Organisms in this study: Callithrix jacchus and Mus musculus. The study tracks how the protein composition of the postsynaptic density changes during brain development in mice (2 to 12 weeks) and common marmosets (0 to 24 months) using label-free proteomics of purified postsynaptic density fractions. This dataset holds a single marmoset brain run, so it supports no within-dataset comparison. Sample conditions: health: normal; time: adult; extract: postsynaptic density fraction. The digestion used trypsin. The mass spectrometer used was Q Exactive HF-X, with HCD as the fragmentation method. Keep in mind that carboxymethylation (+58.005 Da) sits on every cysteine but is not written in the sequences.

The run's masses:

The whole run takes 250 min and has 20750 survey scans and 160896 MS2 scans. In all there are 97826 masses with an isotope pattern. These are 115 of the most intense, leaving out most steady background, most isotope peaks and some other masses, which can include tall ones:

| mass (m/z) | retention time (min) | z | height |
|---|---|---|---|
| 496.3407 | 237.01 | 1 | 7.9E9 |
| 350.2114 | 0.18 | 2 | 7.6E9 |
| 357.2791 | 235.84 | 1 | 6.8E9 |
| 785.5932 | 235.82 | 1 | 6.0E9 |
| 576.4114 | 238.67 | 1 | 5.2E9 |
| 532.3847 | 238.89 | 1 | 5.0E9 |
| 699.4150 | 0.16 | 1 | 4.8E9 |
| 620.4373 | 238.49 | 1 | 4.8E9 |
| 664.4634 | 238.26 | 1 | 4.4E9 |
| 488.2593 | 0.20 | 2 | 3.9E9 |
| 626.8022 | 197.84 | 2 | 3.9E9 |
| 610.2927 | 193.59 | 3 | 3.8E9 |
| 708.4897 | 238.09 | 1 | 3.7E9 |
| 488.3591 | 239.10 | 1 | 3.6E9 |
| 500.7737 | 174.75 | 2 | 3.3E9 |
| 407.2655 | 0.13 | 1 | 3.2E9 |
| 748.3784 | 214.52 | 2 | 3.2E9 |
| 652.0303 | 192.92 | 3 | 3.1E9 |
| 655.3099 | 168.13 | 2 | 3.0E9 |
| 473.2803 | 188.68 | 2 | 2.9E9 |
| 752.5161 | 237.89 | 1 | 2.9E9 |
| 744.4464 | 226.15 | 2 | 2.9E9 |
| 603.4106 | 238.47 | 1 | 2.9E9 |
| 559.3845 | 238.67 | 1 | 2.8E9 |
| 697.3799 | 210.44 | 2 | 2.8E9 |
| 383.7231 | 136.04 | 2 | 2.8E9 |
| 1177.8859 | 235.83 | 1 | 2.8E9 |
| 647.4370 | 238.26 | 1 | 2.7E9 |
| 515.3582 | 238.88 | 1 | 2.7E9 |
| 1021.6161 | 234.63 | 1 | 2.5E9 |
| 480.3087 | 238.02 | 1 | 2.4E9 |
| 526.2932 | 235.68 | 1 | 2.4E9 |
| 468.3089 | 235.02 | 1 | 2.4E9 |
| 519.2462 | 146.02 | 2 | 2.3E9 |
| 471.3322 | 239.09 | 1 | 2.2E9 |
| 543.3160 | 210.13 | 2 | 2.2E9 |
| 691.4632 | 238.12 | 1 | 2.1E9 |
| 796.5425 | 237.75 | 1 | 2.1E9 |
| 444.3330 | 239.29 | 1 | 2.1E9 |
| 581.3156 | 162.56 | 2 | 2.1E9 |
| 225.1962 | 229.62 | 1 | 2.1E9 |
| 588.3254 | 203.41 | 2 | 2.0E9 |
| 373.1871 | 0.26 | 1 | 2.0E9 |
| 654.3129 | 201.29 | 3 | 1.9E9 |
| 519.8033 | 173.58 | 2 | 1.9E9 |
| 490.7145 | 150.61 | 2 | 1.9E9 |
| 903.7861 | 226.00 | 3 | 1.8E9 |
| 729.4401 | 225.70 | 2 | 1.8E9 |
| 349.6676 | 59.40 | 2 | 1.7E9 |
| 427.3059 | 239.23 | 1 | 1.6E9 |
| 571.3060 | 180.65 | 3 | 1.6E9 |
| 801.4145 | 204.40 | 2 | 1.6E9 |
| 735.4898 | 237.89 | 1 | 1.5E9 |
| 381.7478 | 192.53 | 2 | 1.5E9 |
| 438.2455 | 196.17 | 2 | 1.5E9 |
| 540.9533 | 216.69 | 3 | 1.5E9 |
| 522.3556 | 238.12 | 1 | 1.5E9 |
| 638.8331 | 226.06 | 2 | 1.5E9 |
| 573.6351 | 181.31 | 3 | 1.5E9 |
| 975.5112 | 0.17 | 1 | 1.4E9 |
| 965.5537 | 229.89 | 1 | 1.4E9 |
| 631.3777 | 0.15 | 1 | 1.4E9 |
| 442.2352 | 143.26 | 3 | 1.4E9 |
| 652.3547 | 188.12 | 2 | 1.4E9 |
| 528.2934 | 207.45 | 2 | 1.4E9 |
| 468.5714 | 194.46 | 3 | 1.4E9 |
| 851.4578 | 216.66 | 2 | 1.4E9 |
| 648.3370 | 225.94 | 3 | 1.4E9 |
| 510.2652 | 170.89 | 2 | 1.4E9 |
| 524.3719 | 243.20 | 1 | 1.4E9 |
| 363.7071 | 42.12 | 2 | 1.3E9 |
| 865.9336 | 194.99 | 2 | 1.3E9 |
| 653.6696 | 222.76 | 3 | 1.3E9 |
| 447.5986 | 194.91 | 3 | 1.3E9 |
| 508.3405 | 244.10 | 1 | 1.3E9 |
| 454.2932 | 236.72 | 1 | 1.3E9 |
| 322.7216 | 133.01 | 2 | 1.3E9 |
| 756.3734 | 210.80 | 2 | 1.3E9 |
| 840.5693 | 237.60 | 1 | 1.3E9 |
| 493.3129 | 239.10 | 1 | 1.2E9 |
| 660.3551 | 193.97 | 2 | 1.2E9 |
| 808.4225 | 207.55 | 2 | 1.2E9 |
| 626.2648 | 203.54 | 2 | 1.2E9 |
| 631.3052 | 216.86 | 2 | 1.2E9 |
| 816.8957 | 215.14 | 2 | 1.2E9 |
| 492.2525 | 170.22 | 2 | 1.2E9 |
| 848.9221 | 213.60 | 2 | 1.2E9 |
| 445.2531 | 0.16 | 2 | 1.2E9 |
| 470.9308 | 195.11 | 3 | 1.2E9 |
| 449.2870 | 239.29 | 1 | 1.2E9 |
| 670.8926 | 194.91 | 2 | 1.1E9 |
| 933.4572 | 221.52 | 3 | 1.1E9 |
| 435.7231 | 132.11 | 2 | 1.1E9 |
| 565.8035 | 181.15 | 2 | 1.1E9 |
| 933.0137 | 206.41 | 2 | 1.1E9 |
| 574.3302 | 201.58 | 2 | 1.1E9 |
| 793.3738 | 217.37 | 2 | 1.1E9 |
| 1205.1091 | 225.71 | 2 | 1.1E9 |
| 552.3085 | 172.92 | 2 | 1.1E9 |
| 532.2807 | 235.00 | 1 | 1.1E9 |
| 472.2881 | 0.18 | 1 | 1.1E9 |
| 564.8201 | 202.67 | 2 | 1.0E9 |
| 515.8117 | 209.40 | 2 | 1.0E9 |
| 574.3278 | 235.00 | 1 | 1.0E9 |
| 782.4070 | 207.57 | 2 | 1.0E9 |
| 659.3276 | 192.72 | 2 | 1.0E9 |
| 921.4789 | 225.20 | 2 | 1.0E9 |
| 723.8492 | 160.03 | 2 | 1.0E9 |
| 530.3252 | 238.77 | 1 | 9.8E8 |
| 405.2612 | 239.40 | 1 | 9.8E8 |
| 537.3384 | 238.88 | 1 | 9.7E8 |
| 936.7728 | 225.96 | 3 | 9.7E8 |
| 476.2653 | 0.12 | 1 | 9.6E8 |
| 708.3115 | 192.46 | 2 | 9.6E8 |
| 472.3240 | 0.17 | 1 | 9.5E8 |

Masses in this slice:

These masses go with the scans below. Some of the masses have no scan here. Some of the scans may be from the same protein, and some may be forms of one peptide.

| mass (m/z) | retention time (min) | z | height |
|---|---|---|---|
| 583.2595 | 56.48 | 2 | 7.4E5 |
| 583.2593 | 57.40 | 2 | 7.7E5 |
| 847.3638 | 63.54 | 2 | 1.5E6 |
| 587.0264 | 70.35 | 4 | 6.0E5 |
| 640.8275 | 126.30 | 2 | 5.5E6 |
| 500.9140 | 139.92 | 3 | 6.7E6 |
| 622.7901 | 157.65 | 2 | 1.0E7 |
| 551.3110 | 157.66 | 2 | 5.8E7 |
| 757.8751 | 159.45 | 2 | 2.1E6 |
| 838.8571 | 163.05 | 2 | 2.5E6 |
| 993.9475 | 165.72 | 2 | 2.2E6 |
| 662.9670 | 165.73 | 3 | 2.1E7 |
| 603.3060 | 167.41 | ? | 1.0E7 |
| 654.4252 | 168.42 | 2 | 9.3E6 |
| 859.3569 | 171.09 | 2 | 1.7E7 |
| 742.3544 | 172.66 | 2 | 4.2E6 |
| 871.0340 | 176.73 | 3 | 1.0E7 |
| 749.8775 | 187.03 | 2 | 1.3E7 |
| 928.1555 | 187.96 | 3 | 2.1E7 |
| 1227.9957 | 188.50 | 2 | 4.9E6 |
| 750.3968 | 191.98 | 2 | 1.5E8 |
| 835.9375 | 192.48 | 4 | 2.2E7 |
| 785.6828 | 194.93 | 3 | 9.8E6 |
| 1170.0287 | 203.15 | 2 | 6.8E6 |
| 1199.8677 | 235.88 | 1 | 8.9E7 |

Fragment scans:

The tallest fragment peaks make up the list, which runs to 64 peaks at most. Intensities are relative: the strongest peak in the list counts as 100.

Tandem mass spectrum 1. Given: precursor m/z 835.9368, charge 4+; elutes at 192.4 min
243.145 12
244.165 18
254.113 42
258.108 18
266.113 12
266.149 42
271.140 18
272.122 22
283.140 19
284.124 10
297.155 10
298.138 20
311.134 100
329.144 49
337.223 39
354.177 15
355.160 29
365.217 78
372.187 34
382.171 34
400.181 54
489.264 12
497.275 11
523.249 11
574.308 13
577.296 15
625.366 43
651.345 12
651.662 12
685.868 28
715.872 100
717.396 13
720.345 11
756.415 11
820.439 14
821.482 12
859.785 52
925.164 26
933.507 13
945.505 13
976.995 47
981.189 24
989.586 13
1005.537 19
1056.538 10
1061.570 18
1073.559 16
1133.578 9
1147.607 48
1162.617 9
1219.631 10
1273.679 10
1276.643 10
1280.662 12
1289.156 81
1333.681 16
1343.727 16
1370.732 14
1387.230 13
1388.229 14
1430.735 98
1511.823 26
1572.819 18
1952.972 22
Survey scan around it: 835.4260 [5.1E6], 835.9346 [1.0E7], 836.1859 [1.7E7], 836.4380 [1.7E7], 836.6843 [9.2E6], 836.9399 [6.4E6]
Annotation: b4-H2O+ 311.134 | y15++ 715.872 | y15+ 1430.735 | y27++ 1289.156 | internal PAPV 365.217 | b5+ 400.181 | y27+++ 859.785 | b4+ 329.144 | y21++ 976.995 | internal PLTGQK 625.366 | b3-H2O+ 254.113 | internal PAP 266.149 | a5+ 372.187 | b5-H2O+ 382.171 | internal PADA 355.160 | b15-H2O++ 685.868 | y29+++ 925.164 | y31+++ 981.189 | y21+ 1952.972 | b3+ 272.122 | internal APGG 283.140 | y10+ 1061.570 | internal AAGA 271.140 | internal ADA 258.108 | y17+ 1572.819 | y14+ 1333.681 | y5+ 577.296 | y7+ 820.439 | b15-H2O+ 1370.732 | y29++ 1387.230 | y8+ 933.507 | y21+++ 651.662 | y27-NH3++ 1280.662 | internal PPADAA 523.249 | internal PAD 284.124 | y13+ 1276.643 | internal AGAP 297.155 | y12+ 1219.631 | y24++ 1133.578 | y11+ 1162.617
Sequence: EAAGAPAPVPLTGQKPPADAAPGGGTGALSRPGFEK
Est. probability: 90%
Protein: Bassoon presynaptic cytomatrix protein (BSN, F6T4B8)

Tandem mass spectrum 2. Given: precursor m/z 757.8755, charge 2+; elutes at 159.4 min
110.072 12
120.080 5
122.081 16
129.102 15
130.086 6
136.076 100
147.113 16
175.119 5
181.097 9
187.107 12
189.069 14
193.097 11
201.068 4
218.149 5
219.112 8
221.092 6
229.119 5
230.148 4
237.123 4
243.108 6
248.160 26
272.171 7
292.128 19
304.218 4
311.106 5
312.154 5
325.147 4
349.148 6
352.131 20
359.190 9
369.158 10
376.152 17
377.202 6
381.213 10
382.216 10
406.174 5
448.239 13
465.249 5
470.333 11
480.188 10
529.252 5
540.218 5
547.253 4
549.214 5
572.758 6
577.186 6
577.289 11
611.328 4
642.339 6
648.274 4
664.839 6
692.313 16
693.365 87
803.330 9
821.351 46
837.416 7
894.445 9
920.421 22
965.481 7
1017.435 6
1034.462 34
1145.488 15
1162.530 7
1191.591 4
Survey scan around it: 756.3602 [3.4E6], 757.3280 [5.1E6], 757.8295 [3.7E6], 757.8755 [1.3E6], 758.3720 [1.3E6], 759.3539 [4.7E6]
Annotation: y9+ 894.445 | b2+ 219.112 | y2+ 272.171 | y10+ 965.481 | y8+ 837.416 | y1+ 175.119 | immonium F 120.080 | y6+ 611.328
Sequence: AFIAM(ox)AGPEGPGQPR
Est. probability: 85%
Close rivals: something else (prob. 15%)
Protein: Bassoon presynaptic cytomatrix protein (BSN, F6T4B8)

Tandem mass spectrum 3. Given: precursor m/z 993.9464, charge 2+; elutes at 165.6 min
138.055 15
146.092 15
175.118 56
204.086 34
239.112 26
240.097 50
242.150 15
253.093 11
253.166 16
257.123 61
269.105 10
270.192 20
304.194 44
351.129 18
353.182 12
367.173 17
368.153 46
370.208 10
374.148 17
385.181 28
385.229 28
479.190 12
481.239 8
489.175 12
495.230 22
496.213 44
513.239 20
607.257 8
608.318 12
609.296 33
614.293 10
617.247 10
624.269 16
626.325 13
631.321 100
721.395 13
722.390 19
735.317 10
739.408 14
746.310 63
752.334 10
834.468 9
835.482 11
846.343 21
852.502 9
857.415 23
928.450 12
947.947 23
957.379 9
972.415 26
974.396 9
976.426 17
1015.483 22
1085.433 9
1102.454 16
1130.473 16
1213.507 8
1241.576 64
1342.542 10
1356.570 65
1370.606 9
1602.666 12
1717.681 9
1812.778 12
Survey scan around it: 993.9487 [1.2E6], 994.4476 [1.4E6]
Annotation: y5+ 631.321 | b12+ 1356.570 | y11+ 1241.576 | b6+ 746.310 | y1+ 175.118 | y7+ 857.415 | y9+ 1015.483 | b2+ 270.192 | b2-NH3+ 253.166 | b10+ 1130.473 | y14+ 1602.666 | b16+ 1812.778 | y8+ 928.450 | y5-NH3+ 614.293
Sequence: LRDACEPESAPEPCVVR
Est. probability: 99%
Protein: Bassoon presynaptic cytomatrix protein (BSN, F6T4B8)

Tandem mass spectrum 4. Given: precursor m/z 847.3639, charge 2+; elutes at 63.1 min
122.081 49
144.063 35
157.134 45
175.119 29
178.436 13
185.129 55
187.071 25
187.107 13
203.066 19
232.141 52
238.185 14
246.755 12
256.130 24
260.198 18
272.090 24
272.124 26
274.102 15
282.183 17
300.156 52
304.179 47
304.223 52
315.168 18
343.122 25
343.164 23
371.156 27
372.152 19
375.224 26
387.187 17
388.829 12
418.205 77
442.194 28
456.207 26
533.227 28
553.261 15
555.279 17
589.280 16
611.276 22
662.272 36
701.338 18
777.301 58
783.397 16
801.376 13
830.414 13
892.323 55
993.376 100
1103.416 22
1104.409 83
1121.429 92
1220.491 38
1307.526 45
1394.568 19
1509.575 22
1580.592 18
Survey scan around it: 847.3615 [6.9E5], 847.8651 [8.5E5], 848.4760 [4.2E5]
Annotation: y9+ 993.376 | y10+ 1121.429 | y10-NH3+ 1104.409 | y4+ 418.205 | y7+ 777.301 | b2+ 185.129 | y8+ 892.323 | b3+ 300.156 | y2+ 232.141 | a2+ 157.134 | y12+ 1307.526 | y11+ 1220.491 | y6+ 662.272 | y1+ 175.119 | y5+ 533.227 | b5-H2O+ 456.207 | internal AD 187.071 | y10-H2O+ 1103.416 | y14+ 1509.575 | y13+ 1394.568 | internal DS 203.066 | internal SVQ 315.168 | b7+ 701.338 | b6-H2O+ 555.279 | b4+ 387.187 | internal ADS 274.102 | internal SV 187.107
Sequence: IADSSVQTDDEDGEGR
Est. probability: 99%
Protein: Bassoon presynaptic cytomatrix protein (BSN, F6T4B8)

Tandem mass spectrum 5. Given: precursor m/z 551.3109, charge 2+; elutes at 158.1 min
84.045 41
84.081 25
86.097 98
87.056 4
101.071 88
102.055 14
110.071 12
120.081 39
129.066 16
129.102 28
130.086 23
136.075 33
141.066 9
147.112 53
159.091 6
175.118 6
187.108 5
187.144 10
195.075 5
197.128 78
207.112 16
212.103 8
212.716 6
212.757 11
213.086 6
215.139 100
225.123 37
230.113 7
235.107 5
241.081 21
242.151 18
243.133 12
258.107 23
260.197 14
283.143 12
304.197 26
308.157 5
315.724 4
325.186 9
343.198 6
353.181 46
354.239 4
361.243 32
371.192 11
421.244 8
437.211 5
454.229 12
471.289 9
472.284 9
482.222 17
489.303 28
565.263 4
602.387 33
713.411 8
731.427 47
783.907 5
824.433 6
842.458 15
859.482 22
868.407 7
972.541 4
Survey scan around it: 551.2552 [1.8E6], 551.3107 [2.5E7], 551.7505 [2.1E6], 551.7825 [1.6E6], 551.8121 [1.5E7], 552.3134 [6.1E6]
Annotation: a2+ 215.139 | immonium L/I 86.097 | immonium Q 101.071 | y1+ 147.112 | y6+ 731.427 | b3-H2O+ 353.181 | immonium E-H2O 84.045 | b2-H2O+ 225.123 | y5+ 602.387 | y3+ 361.243 | y1-H2O+ 129.102 | y4+ 489.303 | immonium K-NH3 84.081 | internal QE 258.107 | y1-NH3+ 130.086 | y7+ 859.482 | internal LQ 242.151 | b4-H2O+ 482.222 | y7-NH3+ 842.458 | y2+ 260.197 | a1+ 102.055 | b2+ 243.133 | b3+ 371.192 | y4-H2O+ 471.289 | y7-H2O++ 421.244 | internal QT-H2O 212.103 | y6-H2O+ 713.411 | internal QT 230.113 | a3+ 343.198
Sequence: ELQELQTIK
Est. probability: 99%
Protein: Bassoon presynaptic cytomatrix protein (BSN, F6T4B8)

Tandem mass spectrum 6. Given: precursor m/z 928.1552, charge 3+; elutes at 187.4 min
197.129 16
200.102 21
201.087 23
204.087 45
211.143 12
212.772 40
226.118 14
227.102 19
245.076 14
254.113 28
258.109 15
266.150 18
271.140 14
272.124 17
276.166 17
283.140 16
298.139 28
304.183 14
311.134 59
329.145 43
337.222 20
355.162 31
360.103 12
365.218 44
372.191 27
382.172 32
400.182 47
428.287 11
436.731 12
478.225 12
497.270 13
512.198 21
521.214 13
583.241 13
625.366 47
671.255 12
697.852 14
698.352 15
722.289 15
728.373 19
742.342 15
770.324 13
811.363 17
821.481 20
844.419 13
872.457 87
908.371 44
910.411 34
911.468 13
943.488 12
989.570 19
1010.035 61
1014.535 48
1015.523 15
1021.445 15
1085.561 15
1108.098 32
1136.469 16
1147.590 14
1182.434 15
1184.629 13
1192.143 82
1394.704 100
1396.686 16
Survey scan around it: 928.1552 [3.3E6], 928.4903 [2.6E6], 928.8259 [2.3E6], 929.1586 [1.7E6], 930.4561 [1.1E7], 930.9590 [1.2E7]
Relative to scan 1, this peptide measures about 558.27 Da lighter. The peaks in common include that scan's b3+, b4+ and b5+. Shifted by that mass, divided by the ion's charge: scan 1's y15+ to 872.457 (y10+ here), y15++ to 436.731 (y10++ here), y17+ to 1014.535 (y12+ here), y21+ to 1394.704 (y16+ here), y21++ to 697.852 (y16++ here).
Annotation: y16+ 1394.704 | y10+ 872.457 | y26++ 1192.143 | y22++ 1010.035 | b4-H2O+ 311.134 | y12+ 1014.535 | b5+ 400.182 | internal PLTGQK 625.366 | internal PAPV 365.218 | b4+ 329.145 | y24++ 1108.098 | b5-H2O+ 382.172 | internal PADA 355.162 | b3-H2O+ 254.113 | b2+ 201.087 | internal AAG 200.102 | internal PAP 266.150 | b3+ 272.124 | internal PV 197.129 | internal APGG 283.140 | y16++ iso1 698.352 | internal ADA 258.109 | internal GAP 226.118 | internal AAGA 271.140 | y16++ 697.852 | internal PLTGQ 497.270 | b20-H2O++ 911.468 | y10++ 436.731 | y11+ 943.488 | internal PL 211.143
Sequence: EAAGAPAPVPLTGQKPPADAAPGGGTGALSR
Est. probability: 90%
Protein: Bassoon presynaptic cytomatrix protein (BSN, F6T4B8)

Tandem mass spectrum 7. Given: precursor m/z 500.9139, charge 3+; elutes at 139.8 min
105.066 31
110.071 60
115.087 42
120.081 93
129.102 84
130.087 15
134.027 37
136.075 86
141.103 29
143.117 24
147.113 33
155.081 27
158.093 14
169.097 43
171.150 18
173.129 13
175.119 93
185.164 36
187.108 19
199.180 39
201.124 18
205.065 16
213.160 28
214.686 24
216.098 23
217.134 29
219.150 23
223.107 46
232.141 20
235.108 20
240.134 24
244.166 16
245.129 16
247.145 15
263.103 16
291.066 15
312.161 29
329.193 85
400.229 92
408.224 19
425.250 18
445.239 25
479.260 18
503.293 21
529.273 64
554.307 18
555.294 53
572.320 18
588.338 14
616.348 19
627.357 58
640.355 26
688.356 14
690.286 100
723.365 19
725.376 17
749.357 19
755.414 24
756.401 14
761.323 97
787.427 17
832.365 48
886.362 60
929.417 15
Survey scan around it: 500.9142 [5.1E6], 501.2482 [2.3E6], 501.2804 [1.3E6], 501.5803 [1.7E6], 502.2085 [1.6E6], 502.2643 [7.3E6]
Annotation: y6+ 690.286 | y7+ 761.323 | b2-H2O++ 120.081 | y1+ 175.119 | y4+ 400.229 | y3+ 329.193 | y5+ 529.273 | b5-NH3+ 555.294 | y8+ 832.365 | internal AP 169.097 | internal PF-CO 217.134 | internal AP-CO 141.103 | internal PG 155.081 | b2-NH3+ 240.134 | y2+ 232.141 | b4-NH3+ 408.224 | b4+ 425.250 | b5-H2O+ 554.307 | b5+ 572.320 | internal PF 245.129 | y9+ 929.417 | internal CE 291.066 | y1-NH3+ 158.093
Sequence: QKAPFPAACEAPGR
Est. probability: 99%
Protein: Bassoon presynaptic cytomatrix protein (BSN, F6T4B8)

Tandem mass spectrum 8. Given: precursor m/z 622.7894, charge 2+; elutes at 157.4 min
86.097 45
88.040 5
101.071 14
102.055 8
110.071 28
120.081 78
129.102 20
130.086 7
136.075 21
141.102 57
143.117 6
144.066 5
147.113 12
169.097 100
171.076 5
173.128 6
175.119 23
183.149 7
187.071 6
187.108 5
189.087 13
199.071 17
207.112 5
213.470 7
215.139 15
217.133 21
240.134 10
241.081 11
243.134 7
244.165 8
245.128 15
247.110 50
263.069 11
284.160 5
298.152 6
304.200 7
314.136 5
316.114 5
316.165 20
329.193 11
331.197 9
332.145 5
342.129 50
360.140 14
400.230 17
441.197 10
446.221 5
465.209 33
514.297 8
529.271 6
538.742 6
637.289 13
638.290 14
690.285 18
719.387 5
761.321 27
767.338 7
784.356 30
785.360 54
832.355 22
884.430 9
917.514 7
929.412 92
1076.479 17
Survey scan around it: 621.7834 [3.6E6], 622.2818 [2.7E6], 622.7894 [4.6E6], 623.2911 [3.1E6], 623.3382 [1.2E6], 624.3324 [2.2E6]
Against scan 7, the neutral mass is about 256.16 Da lighter. Recurring here: that scan's y1+, y3+, y4+, y5+, y6+, y7+, y8+ and y9+. Shifted by that mass: scan 7's b4+ to 169.097 (b2+ here), b5+ to 316.165 (b3+ here).
Annotation: b2+ 169.097 | y9+ 929.412 | immonium F 120.081 | a2+ 141.102 | y9++ 465.209 | y7+ 761.321 | y1+ 175.119 | y8+ 832.355 | internal PF-CO 217.133 | b3+ 316.165 | y6+ 690.285 | y4+ 400.230 | y10+ 1076.479 | internal PF 245.128 | y3+ 329.193 | internal PAA 240.134 | immonium E 102.055 | y5+ 529.271 | y10++ 538.742 | b3-H2O+ 298.152
Sequence: APFPAACEAPGR
Est. probability: 99%
Protein: Bassoon presynaptic cytomatrix protein (BSN, F6T4B8)

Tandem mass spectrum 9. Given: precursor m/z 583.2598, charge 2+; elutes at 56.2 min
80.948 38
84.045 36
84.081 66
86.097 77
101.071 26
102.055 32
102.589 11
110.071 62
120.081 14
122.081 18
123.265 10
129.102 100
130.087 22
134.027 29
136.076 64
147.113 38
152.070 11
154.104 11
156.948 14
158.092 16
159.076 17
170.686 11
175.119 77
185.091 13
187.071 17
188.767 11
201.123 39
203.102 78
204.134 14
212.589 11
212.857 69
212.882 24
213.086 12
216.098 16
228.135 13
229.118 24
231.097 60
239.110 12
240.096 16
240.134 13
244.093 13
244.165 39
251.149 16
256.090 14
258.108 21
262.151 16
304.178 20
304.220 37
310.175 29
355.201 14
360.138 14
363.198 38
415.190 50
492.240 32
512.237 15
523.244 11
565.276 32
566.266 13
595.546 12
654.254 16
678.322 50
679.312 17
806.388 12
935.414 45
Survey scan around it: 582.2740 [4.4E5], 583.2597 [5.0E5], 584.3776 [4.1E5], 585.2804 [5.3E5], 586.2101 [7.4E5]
Annotation: a2+ 203.102 | y1+ 175.119 | b2+ 231.097 | y5+ 678.322 | y7+ 935.414 | y3+ 363.198 | immonium E-H2O 84.045 | immonium E 102.055 | y4+ 492.240 | immonium Q 101.071 | y1-NH3+ 158.092 | y2+ 262.151 | b3+ 360.138 | b2-H2O+ 213.086
Sequence: TEEQWETSR
Est. probability: 99%
Protein: Bassoon presynaptic cytomatrix protein (BSN, F6T4B8)

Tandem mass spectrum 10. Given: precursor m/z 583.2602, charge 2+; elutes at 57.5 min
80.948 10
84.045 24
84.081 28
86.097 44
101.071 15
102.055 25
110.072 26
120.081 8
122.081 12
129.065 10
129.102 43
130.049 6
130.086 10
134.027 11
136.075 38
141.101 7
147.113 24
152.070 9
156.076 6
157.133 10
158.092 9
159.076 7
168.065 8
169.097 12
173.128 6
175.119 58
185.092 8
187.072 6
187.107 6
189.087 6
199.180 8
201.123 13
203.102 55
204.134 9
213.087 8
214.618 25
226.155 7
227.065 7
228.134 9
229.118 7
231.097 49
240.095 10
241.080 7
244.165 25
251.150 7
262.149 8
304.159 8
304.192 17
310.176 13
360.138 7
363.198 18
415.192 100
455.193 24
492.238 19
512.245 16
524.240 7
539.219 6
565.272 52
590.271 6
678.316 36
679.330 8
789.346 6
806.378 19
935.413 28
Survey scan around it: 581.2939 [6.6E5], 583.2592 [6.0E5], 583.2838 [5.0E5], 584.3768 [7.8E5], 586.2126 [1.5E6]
Same precursor as scan 9. Recurring here: scan 9's b2+, b3+, y1+, y2+, y3+, y4+, y5+ and y7+.
Annotation: y1+ 175.119 | a2+ 203.102 | b2+ 231.097 | y5+ 678.316 | y7+ 935.413 | immonium E 102.055 | immonium E-H2O 84.045 | y6+ 806.378 | y4+ 492.238 | y3+ 363.198 | immonium Q 101.071 | y1-NH3+ 158.092 | y2+ 262.149 | b2-H2O+ 213.087 | b3+ 360.138 | y6-NH3+ 789.346
Sequence: TEEQWETSR
Est. probability: 99%
Protein: Bassoon presynaptic cytomatrix protein (BSN, F6T4B8)

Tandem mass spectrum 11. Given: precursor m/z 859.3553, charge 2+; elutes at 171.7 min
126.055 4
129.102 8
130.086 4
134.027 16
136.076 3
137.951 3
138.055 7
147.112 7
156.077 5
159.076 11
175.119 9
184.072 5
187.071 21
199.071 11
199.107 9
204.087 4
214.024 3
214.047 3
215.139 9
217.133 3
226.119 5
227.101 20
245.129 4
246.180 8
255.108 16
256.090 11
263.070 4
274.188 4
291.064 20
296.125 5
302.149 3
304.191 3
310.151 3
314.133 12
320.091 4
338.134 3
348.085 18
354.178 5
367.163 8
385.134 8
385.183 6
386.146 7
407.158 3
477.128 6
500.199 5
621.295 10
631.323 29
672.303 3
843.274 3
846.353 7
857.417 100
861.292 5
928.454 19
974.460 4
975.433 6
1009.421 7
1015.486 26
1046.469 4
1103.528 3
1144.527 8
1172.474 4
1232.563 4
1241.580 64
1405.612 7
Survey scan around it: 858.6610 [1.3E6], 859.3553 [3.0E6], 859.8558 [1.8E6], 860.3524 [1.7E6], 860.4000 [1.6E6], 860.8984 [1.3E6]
Relative to scan 3, this peptide measures about 269.18 Da lighter. Recurring here: scan 3's y1+, y5+, y7+, y8+, y9+ and y11+. Moved by the same mass: that scan's b6+ to 477.128 (b4+ here), b10+ to 861.292 (b8+ here).
Annotation: y7+ 857.417 | y11+ 1241.580 | y5+ 631.323 | y9+ 1015.486 | b2+ 187.071 | internal EP 227.101 | internal CE 291.064 | y8+ 928.454 | b3+ 348.085 | internal PES 314.133 | a2+ 159.076 | y11++ 621.295 | internal EP-CO 199.107 | y1+ 175.119 | y10+ 1144.527 | b4+ 477.128 | internal PES-H2O 296.125 | b8+ 861.292 | a3+ 320.091 | y2+ 274.188 | internal CE-CO 263.070 | b8-H2O+ 843.274
Sequence: DACEPESAPEPCVVR
Est. probability: 99%
Protein: Bassoon presynaptic cytomatrix protein (BSN, F6T4B8)

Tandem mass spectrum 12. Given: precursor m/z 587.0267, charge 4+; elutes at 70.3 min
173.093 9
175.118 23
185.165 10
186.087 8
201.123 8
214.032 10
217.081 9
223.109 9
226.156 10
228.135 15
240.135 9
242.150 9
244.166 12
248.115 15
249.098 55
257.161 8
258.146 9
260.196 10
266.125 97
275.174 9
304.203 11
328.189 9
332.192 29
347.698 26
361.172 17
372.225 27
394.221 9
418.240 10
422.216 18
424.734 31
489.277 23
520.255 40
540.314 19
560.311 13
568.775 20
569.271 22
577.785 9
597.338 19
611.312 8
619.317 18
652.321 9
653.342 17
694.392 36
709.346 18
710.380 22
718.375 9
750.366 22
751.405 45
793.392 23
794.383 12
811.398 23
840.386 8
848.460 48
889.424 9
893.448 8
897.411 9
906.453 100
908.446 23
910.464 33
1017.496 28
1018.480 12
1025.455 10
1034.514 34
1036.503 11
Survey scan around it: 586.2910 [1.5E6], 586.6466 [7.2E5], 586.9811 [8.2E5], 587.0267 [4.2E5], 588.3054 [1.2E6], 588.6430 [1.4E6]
Annotation: y1+ 175.118 | y5+ 489.277 | y6+ 560.311 | y4+ 418.240
Sequence: HSDSGSDSKHDATALSSTAAATAR with an M+1 precursor
Est. probability: 60%
Close rivals: something else (prob. 40%)
Protein: Bassoon presynaptic cytomatrix protein (BSN, F6T4B8), if the peptide is right

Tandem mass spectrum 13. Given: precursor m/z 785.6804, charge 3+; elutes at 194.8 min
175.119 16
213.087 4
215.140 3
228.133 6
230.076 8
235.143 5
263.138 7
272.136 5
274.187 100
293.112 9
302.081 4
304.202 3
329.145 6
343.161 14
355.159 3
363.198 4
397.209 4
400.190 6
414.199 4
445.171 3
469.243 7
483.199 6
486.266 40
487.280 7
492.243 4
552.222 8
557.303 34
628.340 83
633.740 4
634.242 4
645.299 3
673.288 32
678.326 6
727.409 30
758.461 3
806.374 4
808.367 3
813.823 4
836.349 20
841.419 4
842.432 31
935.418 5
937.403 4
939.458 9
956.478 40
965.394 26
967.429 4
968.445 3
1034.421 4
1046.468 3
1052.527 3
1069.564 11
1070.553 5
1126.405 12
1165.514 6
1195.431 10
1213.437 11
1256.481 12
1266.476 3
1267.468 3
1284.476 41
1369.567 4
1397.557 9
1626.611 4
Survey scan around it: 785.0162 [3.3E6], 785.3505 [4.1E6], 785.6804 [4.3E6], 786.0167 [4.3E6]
Compared with scan 10, this peptide measures about 1189.51 Da heavier. Shared peaks include that scan's y1+, y3+, y4+, y5+, y6+ and y7+.
Annotation: y1+ 175.119 | y9+ 1165.514 | y5+ 678.326 | y7+ 935.418 | y6+ 806.374 | y4+ 492.243 | y3+ 363.198 | y8-H2O+ 1046.468
Sequence: GLPSSASDM(ox)SLQTEEQWETSR
Est. probability: 90%
Protein: Bassoon presynaptic cytomatrix protein (BSN, F6T4B8)

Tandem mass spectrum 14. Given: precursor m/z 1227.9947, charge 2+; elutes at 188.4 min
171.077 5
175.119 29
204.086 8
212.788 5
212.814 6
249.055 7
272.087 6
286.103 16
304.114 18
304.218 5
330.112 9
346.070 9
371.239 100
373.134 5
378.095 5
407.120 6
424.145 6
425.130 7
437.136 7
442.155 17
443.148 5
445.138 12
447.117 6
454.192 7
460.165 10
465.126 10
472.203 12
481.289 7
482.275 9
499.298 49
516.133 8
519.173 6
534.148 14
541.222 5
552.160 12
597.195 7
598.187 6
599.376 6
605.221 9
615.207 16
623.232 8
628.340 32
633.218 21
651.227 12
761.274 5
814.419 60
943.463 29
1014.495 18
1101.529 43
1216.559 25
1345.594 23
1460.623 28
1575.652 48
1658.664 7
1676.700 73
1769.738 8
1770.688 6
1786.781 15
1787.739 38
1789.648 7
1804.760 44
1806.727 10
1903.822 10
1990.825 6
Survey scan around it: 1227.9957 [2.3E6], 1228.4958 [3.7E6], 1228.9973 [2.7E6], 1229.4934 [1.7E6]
Annotation: y3+ 371.239 | y14+ 1676.700 | y6+ 814.419 | y4+ 499.298 | y13+ 1575.652 | y15+ 1804.760 | y9+ 1101.529 | y15-NH3+ 1787.739 | y5+ 628.340 | y1+ 175.119 | y7+ 943.463 | y12+ 1460.623 | y10+ 1216.559 | y11+ 1345.594 | b6-H2O+ 633.218 | y8+ 1014.495 | b3+ 304.114 | b3-H2O+ 286.103 | b5-H2O+ 534.148 | b5+ 552.160 | b6+ 651.227 | y16+ 1903.822 | internal QTDD 460.165 | b4+ 465.126 | y4-NH3+ 482.275 | a6+ 623.232 | internal CS 249.055 | a4+ 437.136 | y4-H2O+ 481.289 | b4-H2O+ 447.117 | b2-H2O+ 171.077 | b7-H2O+ 761.274 | internal TDC 378.095
Sequence: STDCSVQTDDEDSAEWEQPVR
Est. probability: 99%
Protein: Bassoon presynaptic cytomatrix protein (BSN, F6T4B8)

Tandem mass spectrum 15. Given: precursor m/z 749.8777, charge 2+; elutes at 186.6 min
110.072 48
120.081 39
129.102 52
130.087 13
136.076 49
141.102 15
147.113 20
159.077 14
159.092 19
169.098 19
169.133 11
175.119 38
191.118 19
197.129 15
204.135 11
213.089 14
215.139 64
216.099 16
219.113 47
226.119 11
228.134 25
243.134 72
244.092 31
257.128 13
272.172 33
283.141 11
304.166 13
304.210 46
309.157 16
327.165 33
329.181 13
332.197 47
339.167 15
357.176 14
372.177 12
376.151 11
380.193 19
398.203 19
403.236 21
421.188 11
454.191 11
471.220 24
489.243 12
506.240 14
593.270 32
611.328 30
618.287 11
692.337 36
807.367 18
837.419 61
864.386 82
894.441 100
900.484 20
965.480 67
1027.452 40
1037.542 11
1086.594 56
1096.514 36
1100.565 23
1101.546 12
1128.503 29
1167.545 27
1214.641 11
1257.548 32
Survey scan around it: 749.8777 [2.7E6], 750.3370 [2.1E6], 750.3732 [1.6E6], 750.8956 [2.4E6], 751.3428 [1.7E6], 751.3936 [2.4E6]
Compared with scan 2, the neutral mass is about 16.00 Da lighter. Recurring here: that scan's b2+, y1+, y2+, y6+, y8+, y9+ and y10+.
Annotation: y9+ 894.441 | y10+ 965.480 | y8+ 837.419 | b3+ 332.197 | b2+ 219.113 | immonium F 120.081 | y1+ 175.119 | y11+ 1096.514 | y2+ 272.172 | y6+ 611.328 | y12+ 1167.545 | b4+ 403.236 | internal PGQP 380.193 | a2+ 191.118 | internal AGP 226.119 | internal PGQ 283.141
Sequence: AFIAMAGPEGPGQPR
Est. probability: 99%
Protein: Bassoon presynaptic cytomatrix protein (BSN, F6T4B8)

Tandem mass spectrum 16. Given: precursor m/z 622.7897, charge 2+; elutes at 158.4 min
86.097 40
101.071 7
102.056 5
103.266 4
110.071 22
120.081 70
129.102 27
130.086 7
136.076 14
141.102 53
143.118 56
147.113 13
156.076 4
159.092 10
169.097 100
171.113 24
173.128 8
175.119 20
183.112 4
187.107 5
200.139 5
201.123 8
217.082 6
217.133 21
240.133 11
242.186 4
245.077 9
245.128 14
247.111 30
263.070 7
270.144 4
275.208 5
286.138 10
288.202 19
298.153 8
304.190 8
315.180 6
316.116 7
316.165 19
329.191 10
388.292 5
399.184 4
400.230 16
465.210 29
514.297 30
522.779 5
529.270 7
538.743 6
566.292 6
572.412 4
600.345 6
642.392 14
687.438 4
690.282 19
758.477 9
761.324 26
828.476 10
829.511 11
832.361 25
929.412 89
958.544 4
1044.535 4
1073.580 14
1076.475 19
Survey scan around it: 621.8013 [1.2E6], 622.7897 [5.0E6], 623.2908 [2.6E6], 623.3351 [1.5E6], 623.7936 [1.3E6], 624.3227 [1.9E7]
Same precursor as scan 8. The peaks in common include that scan's y5+, y6+, y7+, y8+, y9+, y9++, y10+ and y10++.
Annotation: b2+ 169.097 | y9+ 929.412 | immonium F 120.081 | a2+ 141.102 | y9++ 465.210 | y7+ 761.324 | y8+ 832.361 | internal PF-CO 217.133 | y1+ 175.119 | y6+ 690.282 | y10+ 1076.475 | b3+ 316.165 | y4+ 400.230 | internal PF 245.128 | internal PAA 240.133 | y3+ 329.191 | b3-H2O+ 298.153 | y5+ 529.270 | y10++ 538.743 | immonium E 102.056
Sequence: APFPAACEAPGR
Est. probability: 99%
Protein: Bassoon presynaptic cytomatrix protein (BSN, F6T4B8)

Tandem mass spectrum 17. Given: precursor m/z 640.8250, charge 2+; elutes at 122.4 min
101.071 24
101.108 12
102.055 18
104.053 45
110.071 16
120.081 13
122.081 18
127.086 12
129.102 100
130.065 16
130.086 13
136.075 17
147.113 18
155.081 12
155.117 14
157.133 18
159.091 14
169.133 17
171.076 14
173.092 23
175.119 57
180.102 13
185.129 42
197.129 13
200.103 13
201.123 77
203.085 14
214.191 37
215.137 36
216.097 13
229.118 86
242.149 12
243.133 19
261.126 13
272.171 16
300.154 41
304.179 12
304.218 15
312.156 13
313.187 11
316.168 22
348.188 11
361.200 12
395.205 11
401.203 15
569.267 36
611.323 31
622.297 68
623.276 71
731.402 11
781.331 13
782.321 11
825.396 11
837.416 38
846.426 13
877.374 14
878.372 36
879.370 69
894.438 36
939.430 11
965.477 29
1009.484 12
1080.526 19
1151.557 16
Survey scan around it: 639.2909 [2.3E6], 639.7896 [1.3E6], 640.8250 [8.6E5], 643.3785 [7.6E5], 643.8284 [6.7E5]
Relative to scan 15, the neutral mass is about 218.11 Da lighter. The peaks in common include scan 15's y1+, y2+, y6+, y8+, y9+ and y10+. Shifted by that mass: scan 15's b4+ to 185.129 (b2+ here).
Annotation: y1+ 175.119 | immonium M 104.053 | b2+ 185.129 | y8+ 837.416 | y9+ 894.438 | y6+ 611.323 | y10+ 965.477 | immonium Q 101.071 | b3+ 316.168 | a2+ 157.133 | immonium E 102.055 | y2+ 272.171 | b11+ 1009.484
Sequence: IAMAGPEGPGQPR
Est. probability: 99%
Protein: Bassoon presynaptic cytomatrix protein (BSN, F6T4B8)

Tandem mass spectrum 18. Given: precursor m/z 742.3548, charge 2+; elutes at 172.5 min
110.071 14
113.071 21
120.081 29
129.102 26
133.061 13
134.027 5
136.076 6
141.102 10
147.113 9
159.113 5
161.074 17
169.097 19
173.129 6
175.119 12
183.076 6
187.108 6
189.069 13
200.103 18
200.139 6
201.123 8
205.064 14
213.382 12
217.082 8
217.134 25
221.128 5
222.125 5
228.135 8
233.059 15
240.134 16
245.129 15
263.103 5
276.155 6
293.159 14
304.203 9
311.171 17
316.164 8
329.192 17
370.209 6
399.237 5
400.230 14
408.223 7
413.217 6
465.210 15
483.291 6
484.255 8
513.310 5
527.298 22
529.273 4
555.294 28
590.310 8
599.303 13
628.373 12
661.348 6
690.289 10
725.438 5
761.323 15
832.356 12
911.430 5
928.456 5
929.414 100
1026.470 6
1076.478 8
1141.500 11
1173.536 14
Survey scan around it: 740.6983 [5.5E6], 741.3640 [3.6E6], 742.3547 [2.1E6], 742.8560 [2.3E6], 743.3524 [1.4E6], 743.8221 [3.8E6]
Against scan 7, this peptide measures about 17.02 Da lighter. Recurring here: that scan's y1+, y3+, y4+, y5+, y6+, y7+, y8+ and y9+. Shifted by that mass: scan 7's b4+ to 408.223, b5+ to 555.294.
Annotation: y9+ 929.414 | immonium F 120.081 | b5+ 555.294 | internal PF-CO 217.134 | a5+ 527.298 | internal AP 169.097 | b3+ 311.171 | y3+ 329.192 | b2+ 240.134 | y9++ 465.210 | internal PF 245.129 | internal AC 233.059 | y7+ 761.323 | y4+ 400.230 | internal AC-CO 205.064 | y11+ 1173.536 | b3-H2O+ 293.159 | y8+ 832.356 | y1+ 175.119 | internal AP-CO 141.102 | y6+ 690.289 | internal PFPAA 484.255 | y10+ 1076.478 | internal APF 316.164 | b4+ 408.223 | internal KA 200.139 | internal APFP 413.217 | b2-H2O+ 222.125 | y5+ 529.273
Sequence: (pyro)-QKAPFPAACEAPGR
Est. probability: 99%
Protein: Bassoon presynaptic cytomatrix protein (BSN, F6T4B8)

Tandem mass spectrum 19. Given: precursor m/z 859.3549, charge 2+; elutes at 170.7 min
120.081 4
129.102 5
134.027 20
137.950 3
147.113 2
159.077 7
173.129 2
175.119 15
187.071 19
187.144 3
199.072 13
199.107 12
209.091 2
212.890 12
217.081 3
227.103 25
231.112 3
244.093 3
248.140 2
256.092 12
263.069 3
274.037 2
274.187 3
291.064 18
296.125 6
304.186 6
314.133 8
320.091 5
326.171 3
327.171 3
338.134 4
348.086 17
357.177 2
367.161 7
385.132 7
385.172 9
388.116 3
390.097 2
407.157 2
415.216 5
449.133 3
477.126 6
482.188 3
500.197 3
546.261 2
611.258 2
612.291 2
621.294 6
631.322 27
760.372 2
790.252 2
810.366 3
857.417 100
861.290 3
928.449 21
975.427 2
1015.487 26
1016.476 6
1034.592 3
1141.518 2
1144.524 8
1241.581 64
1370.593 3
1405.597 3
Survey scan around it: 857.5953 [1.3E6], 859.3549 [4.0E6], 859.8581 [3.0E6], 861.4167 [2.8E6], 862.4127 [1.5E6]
Same precursor as scan 11. Shared peaks include that scan's y2+, y5+, y7+, y8+, y9+, y10+, y11+ and y11++.
Annotation: y7+ 857.417 | y11+ 1241.581 | y5+ 631.322 | y9+ 1015.487 | internal EP 227.103 | y8+ 928.449 | b2+ 187.071 | internal CE 291.064 | b3+ 348.086 | y1+ 175.119 | internal ES-H2O 199.072 | internal EP-CO 199.107 | internal PESA 385.172 | internal PES 314.133 | y10+ 1144.524 | a2+ 159.077 | b4+ 477.126 | y11++ 621.294 | internal PES-H2O 296.125 | a3+ 320.091 | y2+ 274.187 | a4+ 449.133 | b8+ 861.290 | internal CE-CO 263.069 | internal CEP 388.116 | internal ES 217.081 | y6+ 760.372 | y11-H2O++ 612.291 | b7+ 790.252 | internal EP-H2O 209.091
Sequence: DACEPESAPEPCVVR
Est. probability: 99%
Protein: Bassoon presynaptic cytomatrix protein (BSN, F6T4B8)

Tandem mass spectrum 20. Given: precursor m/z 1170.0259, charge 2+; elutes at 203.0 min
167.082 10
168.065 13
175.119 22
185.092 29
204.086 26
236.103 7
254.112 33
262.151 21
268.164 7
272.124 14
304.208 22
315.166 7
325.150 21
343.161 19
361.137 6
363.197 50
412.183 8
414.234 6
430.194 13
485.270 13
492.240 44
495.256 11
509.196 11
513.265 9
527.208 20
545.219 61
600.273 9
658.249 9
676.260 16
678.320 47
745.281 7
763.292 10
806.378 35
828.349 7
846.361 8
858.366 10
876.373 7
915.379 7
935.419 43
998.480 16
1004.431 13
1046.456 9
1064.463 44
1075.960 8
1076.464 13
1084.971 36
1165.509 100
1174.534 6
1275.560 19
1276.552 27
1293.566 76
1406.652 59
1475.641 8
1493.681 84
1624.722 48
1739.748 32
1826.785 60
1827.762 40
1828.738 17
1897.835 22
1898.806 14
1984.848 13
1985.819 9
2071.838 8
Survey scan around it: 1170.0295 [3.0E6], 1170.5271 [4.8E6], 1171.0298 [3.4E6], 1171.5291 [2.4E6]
Against scan 13, the neutral mass is about 15.98 Da lighter. Recurring here: scan 13's y1+, y3+, y4+, y5+, y6+, y7+ and y9+.
Annotation: y9+ 1165.509 | y12+ 1493.681 | y10+ 1293.566 | internal PSSASD 545.219 | y15+ 1826.785 | y11+ 1406.652 | y3+ 363.197 | y13+ 1624.722 | y5+ 678.320 | y4+ 492.240 | y8+ 1064.463 | y7+ 935.419 | y19++ 1084.971 | y6+ 806.378 | internal PSS-H2O 254.112 | y14+ 1739.748 | internal PS 185.092 | y10-NH3+ 1276.552 | y1+ 175.119 | y2+ 262.151 | internal PSSA 343.161 | y10-H2O+ 1275.560 | internal PSS 272.124 | a6+ 485.270 | internal PSSAS 430.194 | y19-NH3++ 1076.464 | y17+ 1984.848 | b6-H2O+ 495.256 | internal PS-H2O 167.082 | b6+ 513.265 | y8-H2O+ 1046.456 | b9+ 846.361 | y19-H2O++ 1075.960 | b10-H2O+ 915.379 | b9-H2O+ 828.349 | b3+ 268.164 | internal SASD 361.137 | b12+ 1174.534
Sequence: GLPSSASDMSLQTEEQWETSR
Est. probability: 99%
Protein: Bassoon presynaptic cytomatrix protein (BSN, F6T4B8)

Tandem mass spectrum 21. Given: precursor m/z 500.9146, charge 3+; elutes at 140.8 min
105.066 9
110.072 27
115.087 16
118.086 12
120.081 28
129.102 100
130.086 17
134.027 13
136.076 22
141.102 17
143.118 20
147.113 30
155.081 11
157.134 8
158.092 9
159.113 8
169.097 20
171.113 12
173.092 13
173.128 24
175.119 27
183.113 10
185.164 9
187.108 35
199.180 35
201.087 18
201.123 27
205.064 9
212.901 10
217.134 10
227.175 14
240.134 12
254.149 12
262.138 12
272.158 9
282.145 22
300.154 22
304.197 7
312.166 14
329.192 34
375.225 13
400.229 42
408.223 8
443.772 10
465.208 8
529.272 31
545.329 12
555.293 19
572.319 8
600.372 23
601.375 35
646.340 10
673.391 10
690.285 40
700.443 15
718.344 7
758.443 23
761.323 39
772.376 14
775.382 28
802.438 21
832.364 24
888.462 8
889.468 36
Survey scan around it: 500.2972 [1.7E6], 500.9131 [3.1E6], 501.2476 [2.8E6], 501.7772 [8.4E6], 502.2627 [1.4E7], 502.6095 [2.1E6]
The same precursor as scan 7. Shared peaks include scan 7's b5+, y1+, y3+, y4+, y5+, y6+, y7+ and y8+.
Annotation: y4+ 400.229 | y6+ 690.285 | y7+ 761.323 | y3+ 329.192 | y5+ 529.272 | b2-H2O++ 120.081 | y1+ 175.119 | y8+ 832.364 | b5-NH3+ 555.293 | y3-NH3+ 312.166 | b2-NH3+ 240.134 | y1-NH3+ 158.092 | b4-NH3+ 408.223 | y9++ 465.208 | b5+ 572.319
Sequence: QKAPFPAACEAPGR
Est. probability: 99%
Protein: Bassoon presynaptic cytomatrix protein (BSN, F6T4B8)

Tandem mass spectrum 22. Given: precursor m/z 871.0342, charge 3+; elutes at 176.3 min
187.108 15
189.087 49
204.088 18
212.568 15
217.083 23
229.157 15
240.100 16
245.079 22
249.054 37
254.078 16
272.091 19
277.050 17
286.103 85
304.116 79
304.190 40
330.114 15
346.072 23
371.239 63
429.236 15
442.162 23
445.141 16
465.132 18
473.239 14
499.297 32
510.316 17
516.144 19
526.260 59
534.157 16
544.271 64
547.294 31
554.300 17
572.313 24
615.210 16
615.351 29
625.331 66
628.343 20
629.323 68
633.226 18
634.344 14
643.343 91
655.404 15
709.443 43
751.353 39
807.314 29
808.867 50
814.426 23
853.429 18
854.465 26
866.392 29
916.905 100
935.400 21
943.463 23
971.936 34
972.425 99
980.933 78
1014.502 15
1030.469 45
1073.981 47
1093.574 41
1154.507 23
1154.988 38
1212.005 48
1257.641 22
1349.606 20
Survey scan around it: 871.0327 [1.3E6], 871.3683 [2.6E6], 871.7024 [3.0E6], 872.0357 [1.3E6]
Against scan 14, the neutral mass is about 156.11 Da heavier. Shared peaks include scan 14's b3+ and b4+. Moved by the same mass: scan 14's y4+ to 655.404 (y5+ here), y9+ to 1257.641 (y10+ here).
Annotation: y15++ 916.905 | y16-NH3++ 972.425 | b3-H2O+ 286.103 | b3+ 304.116 | y16++ 980.933 | y10++ 629.323 | y13++ 808.867 | b2+ 189.087 | y20++ 1212.005 | y18++ 1073.981 | y17++ 1030.469 | y12++ 751.353 | internal CS 249.054 | y16-H2O++ 971.936 | y14++ 866.392 | internal TD 217.083 | y19++ 1154.507 | y10+ 1257.641 | internal DE 245.079 | b4+ 465.132 | b6-H2O+ 633.226 | y4-NH3+ 510.316 | internal DC 277.050 | b5-H2O+ 534.157 | y5+ 655.404 | internal SV 187.108
Sequence: STDCSVQTDDEDSAEWEQPVRR
Est. probability: 99%
Protein: Bassoon presynaptic cytomatrix protein (BSN, F6T4B8)

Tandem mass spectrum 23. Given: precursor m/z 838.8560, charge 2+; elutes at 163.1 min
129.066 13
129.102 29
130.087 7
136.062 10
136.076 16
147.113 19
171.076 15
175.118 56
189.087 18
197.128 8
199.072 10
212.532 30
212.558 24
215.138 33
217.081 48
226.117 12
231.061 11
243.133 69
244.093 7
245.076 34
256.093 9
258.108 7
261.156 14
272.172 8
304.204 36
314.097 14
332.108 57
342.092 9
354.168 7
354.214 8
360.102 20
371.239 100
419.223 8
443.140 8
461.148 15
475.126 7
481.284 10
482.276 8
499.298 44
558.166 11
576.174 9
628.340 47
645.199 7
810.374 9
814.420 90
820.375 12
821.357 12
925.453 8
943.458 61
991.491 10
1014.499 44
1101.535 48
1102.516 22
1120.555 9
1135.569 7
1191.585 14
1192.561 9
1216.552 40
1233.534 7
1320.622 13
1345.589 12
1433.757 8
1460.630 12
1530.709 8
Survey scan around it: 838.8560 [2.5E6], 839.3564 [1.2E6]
Compared with scan 14, the neutral mass is about 778.28 Da lighter. Shared peaks include scan 14's y5+, y6+, y7+, y8+, y9+, y10+, y11+ and y12+.
Annotation: y3+ 371.239 | y6+ 814.420 | y7+ 943.458 | b3+ 332.108 | y1+ 175.118 | y9+ 1101.535 | b2+ 217.081 | y5+ 628.340 | y4+ 499.298 | y8+ 1014.499 | y10+ 1216.552 | internal DE 245.076 | internal DDE 360.102 | a2+ 189.087 | b4+ 461.148 | b3-H2O+ 314.097 | y11+ 1345.589 | y12+ 1460.630 | internal QP 226.117 | b5-H2O+ 558.166 | internal DD 231.061 | y4-H2O+ 481.284 | b2-H2O+ 199.072 | b5+ 576.174 | internal DDE-H2O 342.092 | y3-NH3+ 354.214 | y7-H2O+ 925.453 | b4-H2O+ 443.140 | y4-NH3+ 482.276 | internal PV 197.128 | b6-H2O+ 645.199 | internal DDED 475.126 | internal EQ 258.108
Sequence: TDDEDSAEWEQPVR
Est. probability: 99%
Protein: Bassoon presynaptic cytomatrix protein (BSN, F6T4B8)

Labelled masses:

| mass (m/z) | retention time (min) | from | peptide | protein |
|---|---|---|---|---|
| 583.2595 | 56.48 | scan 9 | TEEQWETSR | BSN |
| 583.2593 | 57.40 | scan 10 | TEEQWETSR | BSN |
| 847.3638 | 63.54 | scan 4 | IADSSVQTDDEDGEGR | BSN |
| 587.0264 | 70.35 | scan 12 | HSDSGSDSKHDATALSSTAAATAR with an M+1 precursor (uncertain) | BSN, if the peptide is right |
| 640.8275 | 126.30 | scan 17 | IAMAGPEGPGQPR | BSN |
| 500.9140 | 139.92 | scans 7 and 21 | QKAPFPAACEAPGR | BSN |
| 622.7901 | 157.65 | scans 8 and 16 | APFPAACEAPGR | BSN |
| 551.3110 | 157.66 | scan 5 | ELQELQTIK | BSN |
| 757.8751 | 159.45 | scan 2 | AFIAM(ox)AGPEGPGQPR | BSN |
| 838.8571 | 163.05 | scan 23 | TDDEDSAEWEQPVR | BSN |
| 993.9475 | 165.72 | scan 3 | LRDACEPESAPEPCVVR | BSN |
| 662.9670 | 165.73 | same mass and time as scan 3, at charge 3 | LRDACEPESAPEPCVVR | BSN |
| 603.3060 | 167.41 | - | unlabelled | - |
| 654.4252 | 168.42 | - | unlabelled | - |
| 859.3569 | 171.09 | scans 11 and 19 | DACEPESAPEPCVVR | BSN |
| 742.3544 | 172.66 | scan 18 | (pyro)-QKAPFPAACEAPGR | BSN |
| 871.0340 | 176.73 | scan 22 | STDCSVQTDDEDSAEWEQPVRR | BSN |
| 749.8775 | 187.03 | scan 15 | AFIAMAGPEGPGQPR | BSN |
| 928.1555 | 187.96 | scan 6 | EAAGAPAPVPLTGQKPPADAAPGGGTGALSR | BSN |
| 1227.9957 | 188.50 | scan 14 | STDCSVQTDDEDSAEWEQPVR | BSN |
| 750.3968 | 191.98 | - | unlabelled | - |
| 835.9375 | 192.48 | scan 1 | EAAGAPAPVPLTGQKPPADAAPGGGTGALSRPGFEK | BSN |
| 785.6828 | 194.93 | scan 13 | GLPSSASDM(ox)SLQTEEQWETSR | BSN |
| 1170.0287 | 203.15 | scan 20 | GLPSSASDMSLQTEEQWETSR | BSN |
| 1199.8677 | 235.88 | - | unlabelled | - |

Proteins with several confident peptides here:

- Scans 1, 2, 3, 4, 5, 6, 7, 8, 9, 10, 11, 13, 14, 15, 16, 17, 18, 19, 20, 21, 22 and 23: 15 peptides of Bassoon presynaptic cytomatrix protein (BSN, F6T4B8). These scans cover residues 2326-2361, 2420-2428, 2478-2491, 2514-2528, 2535-2555, 2567-2583, 2585-2600 and 2612-2633 of its 3934 residues. Scan 12 may belong here too.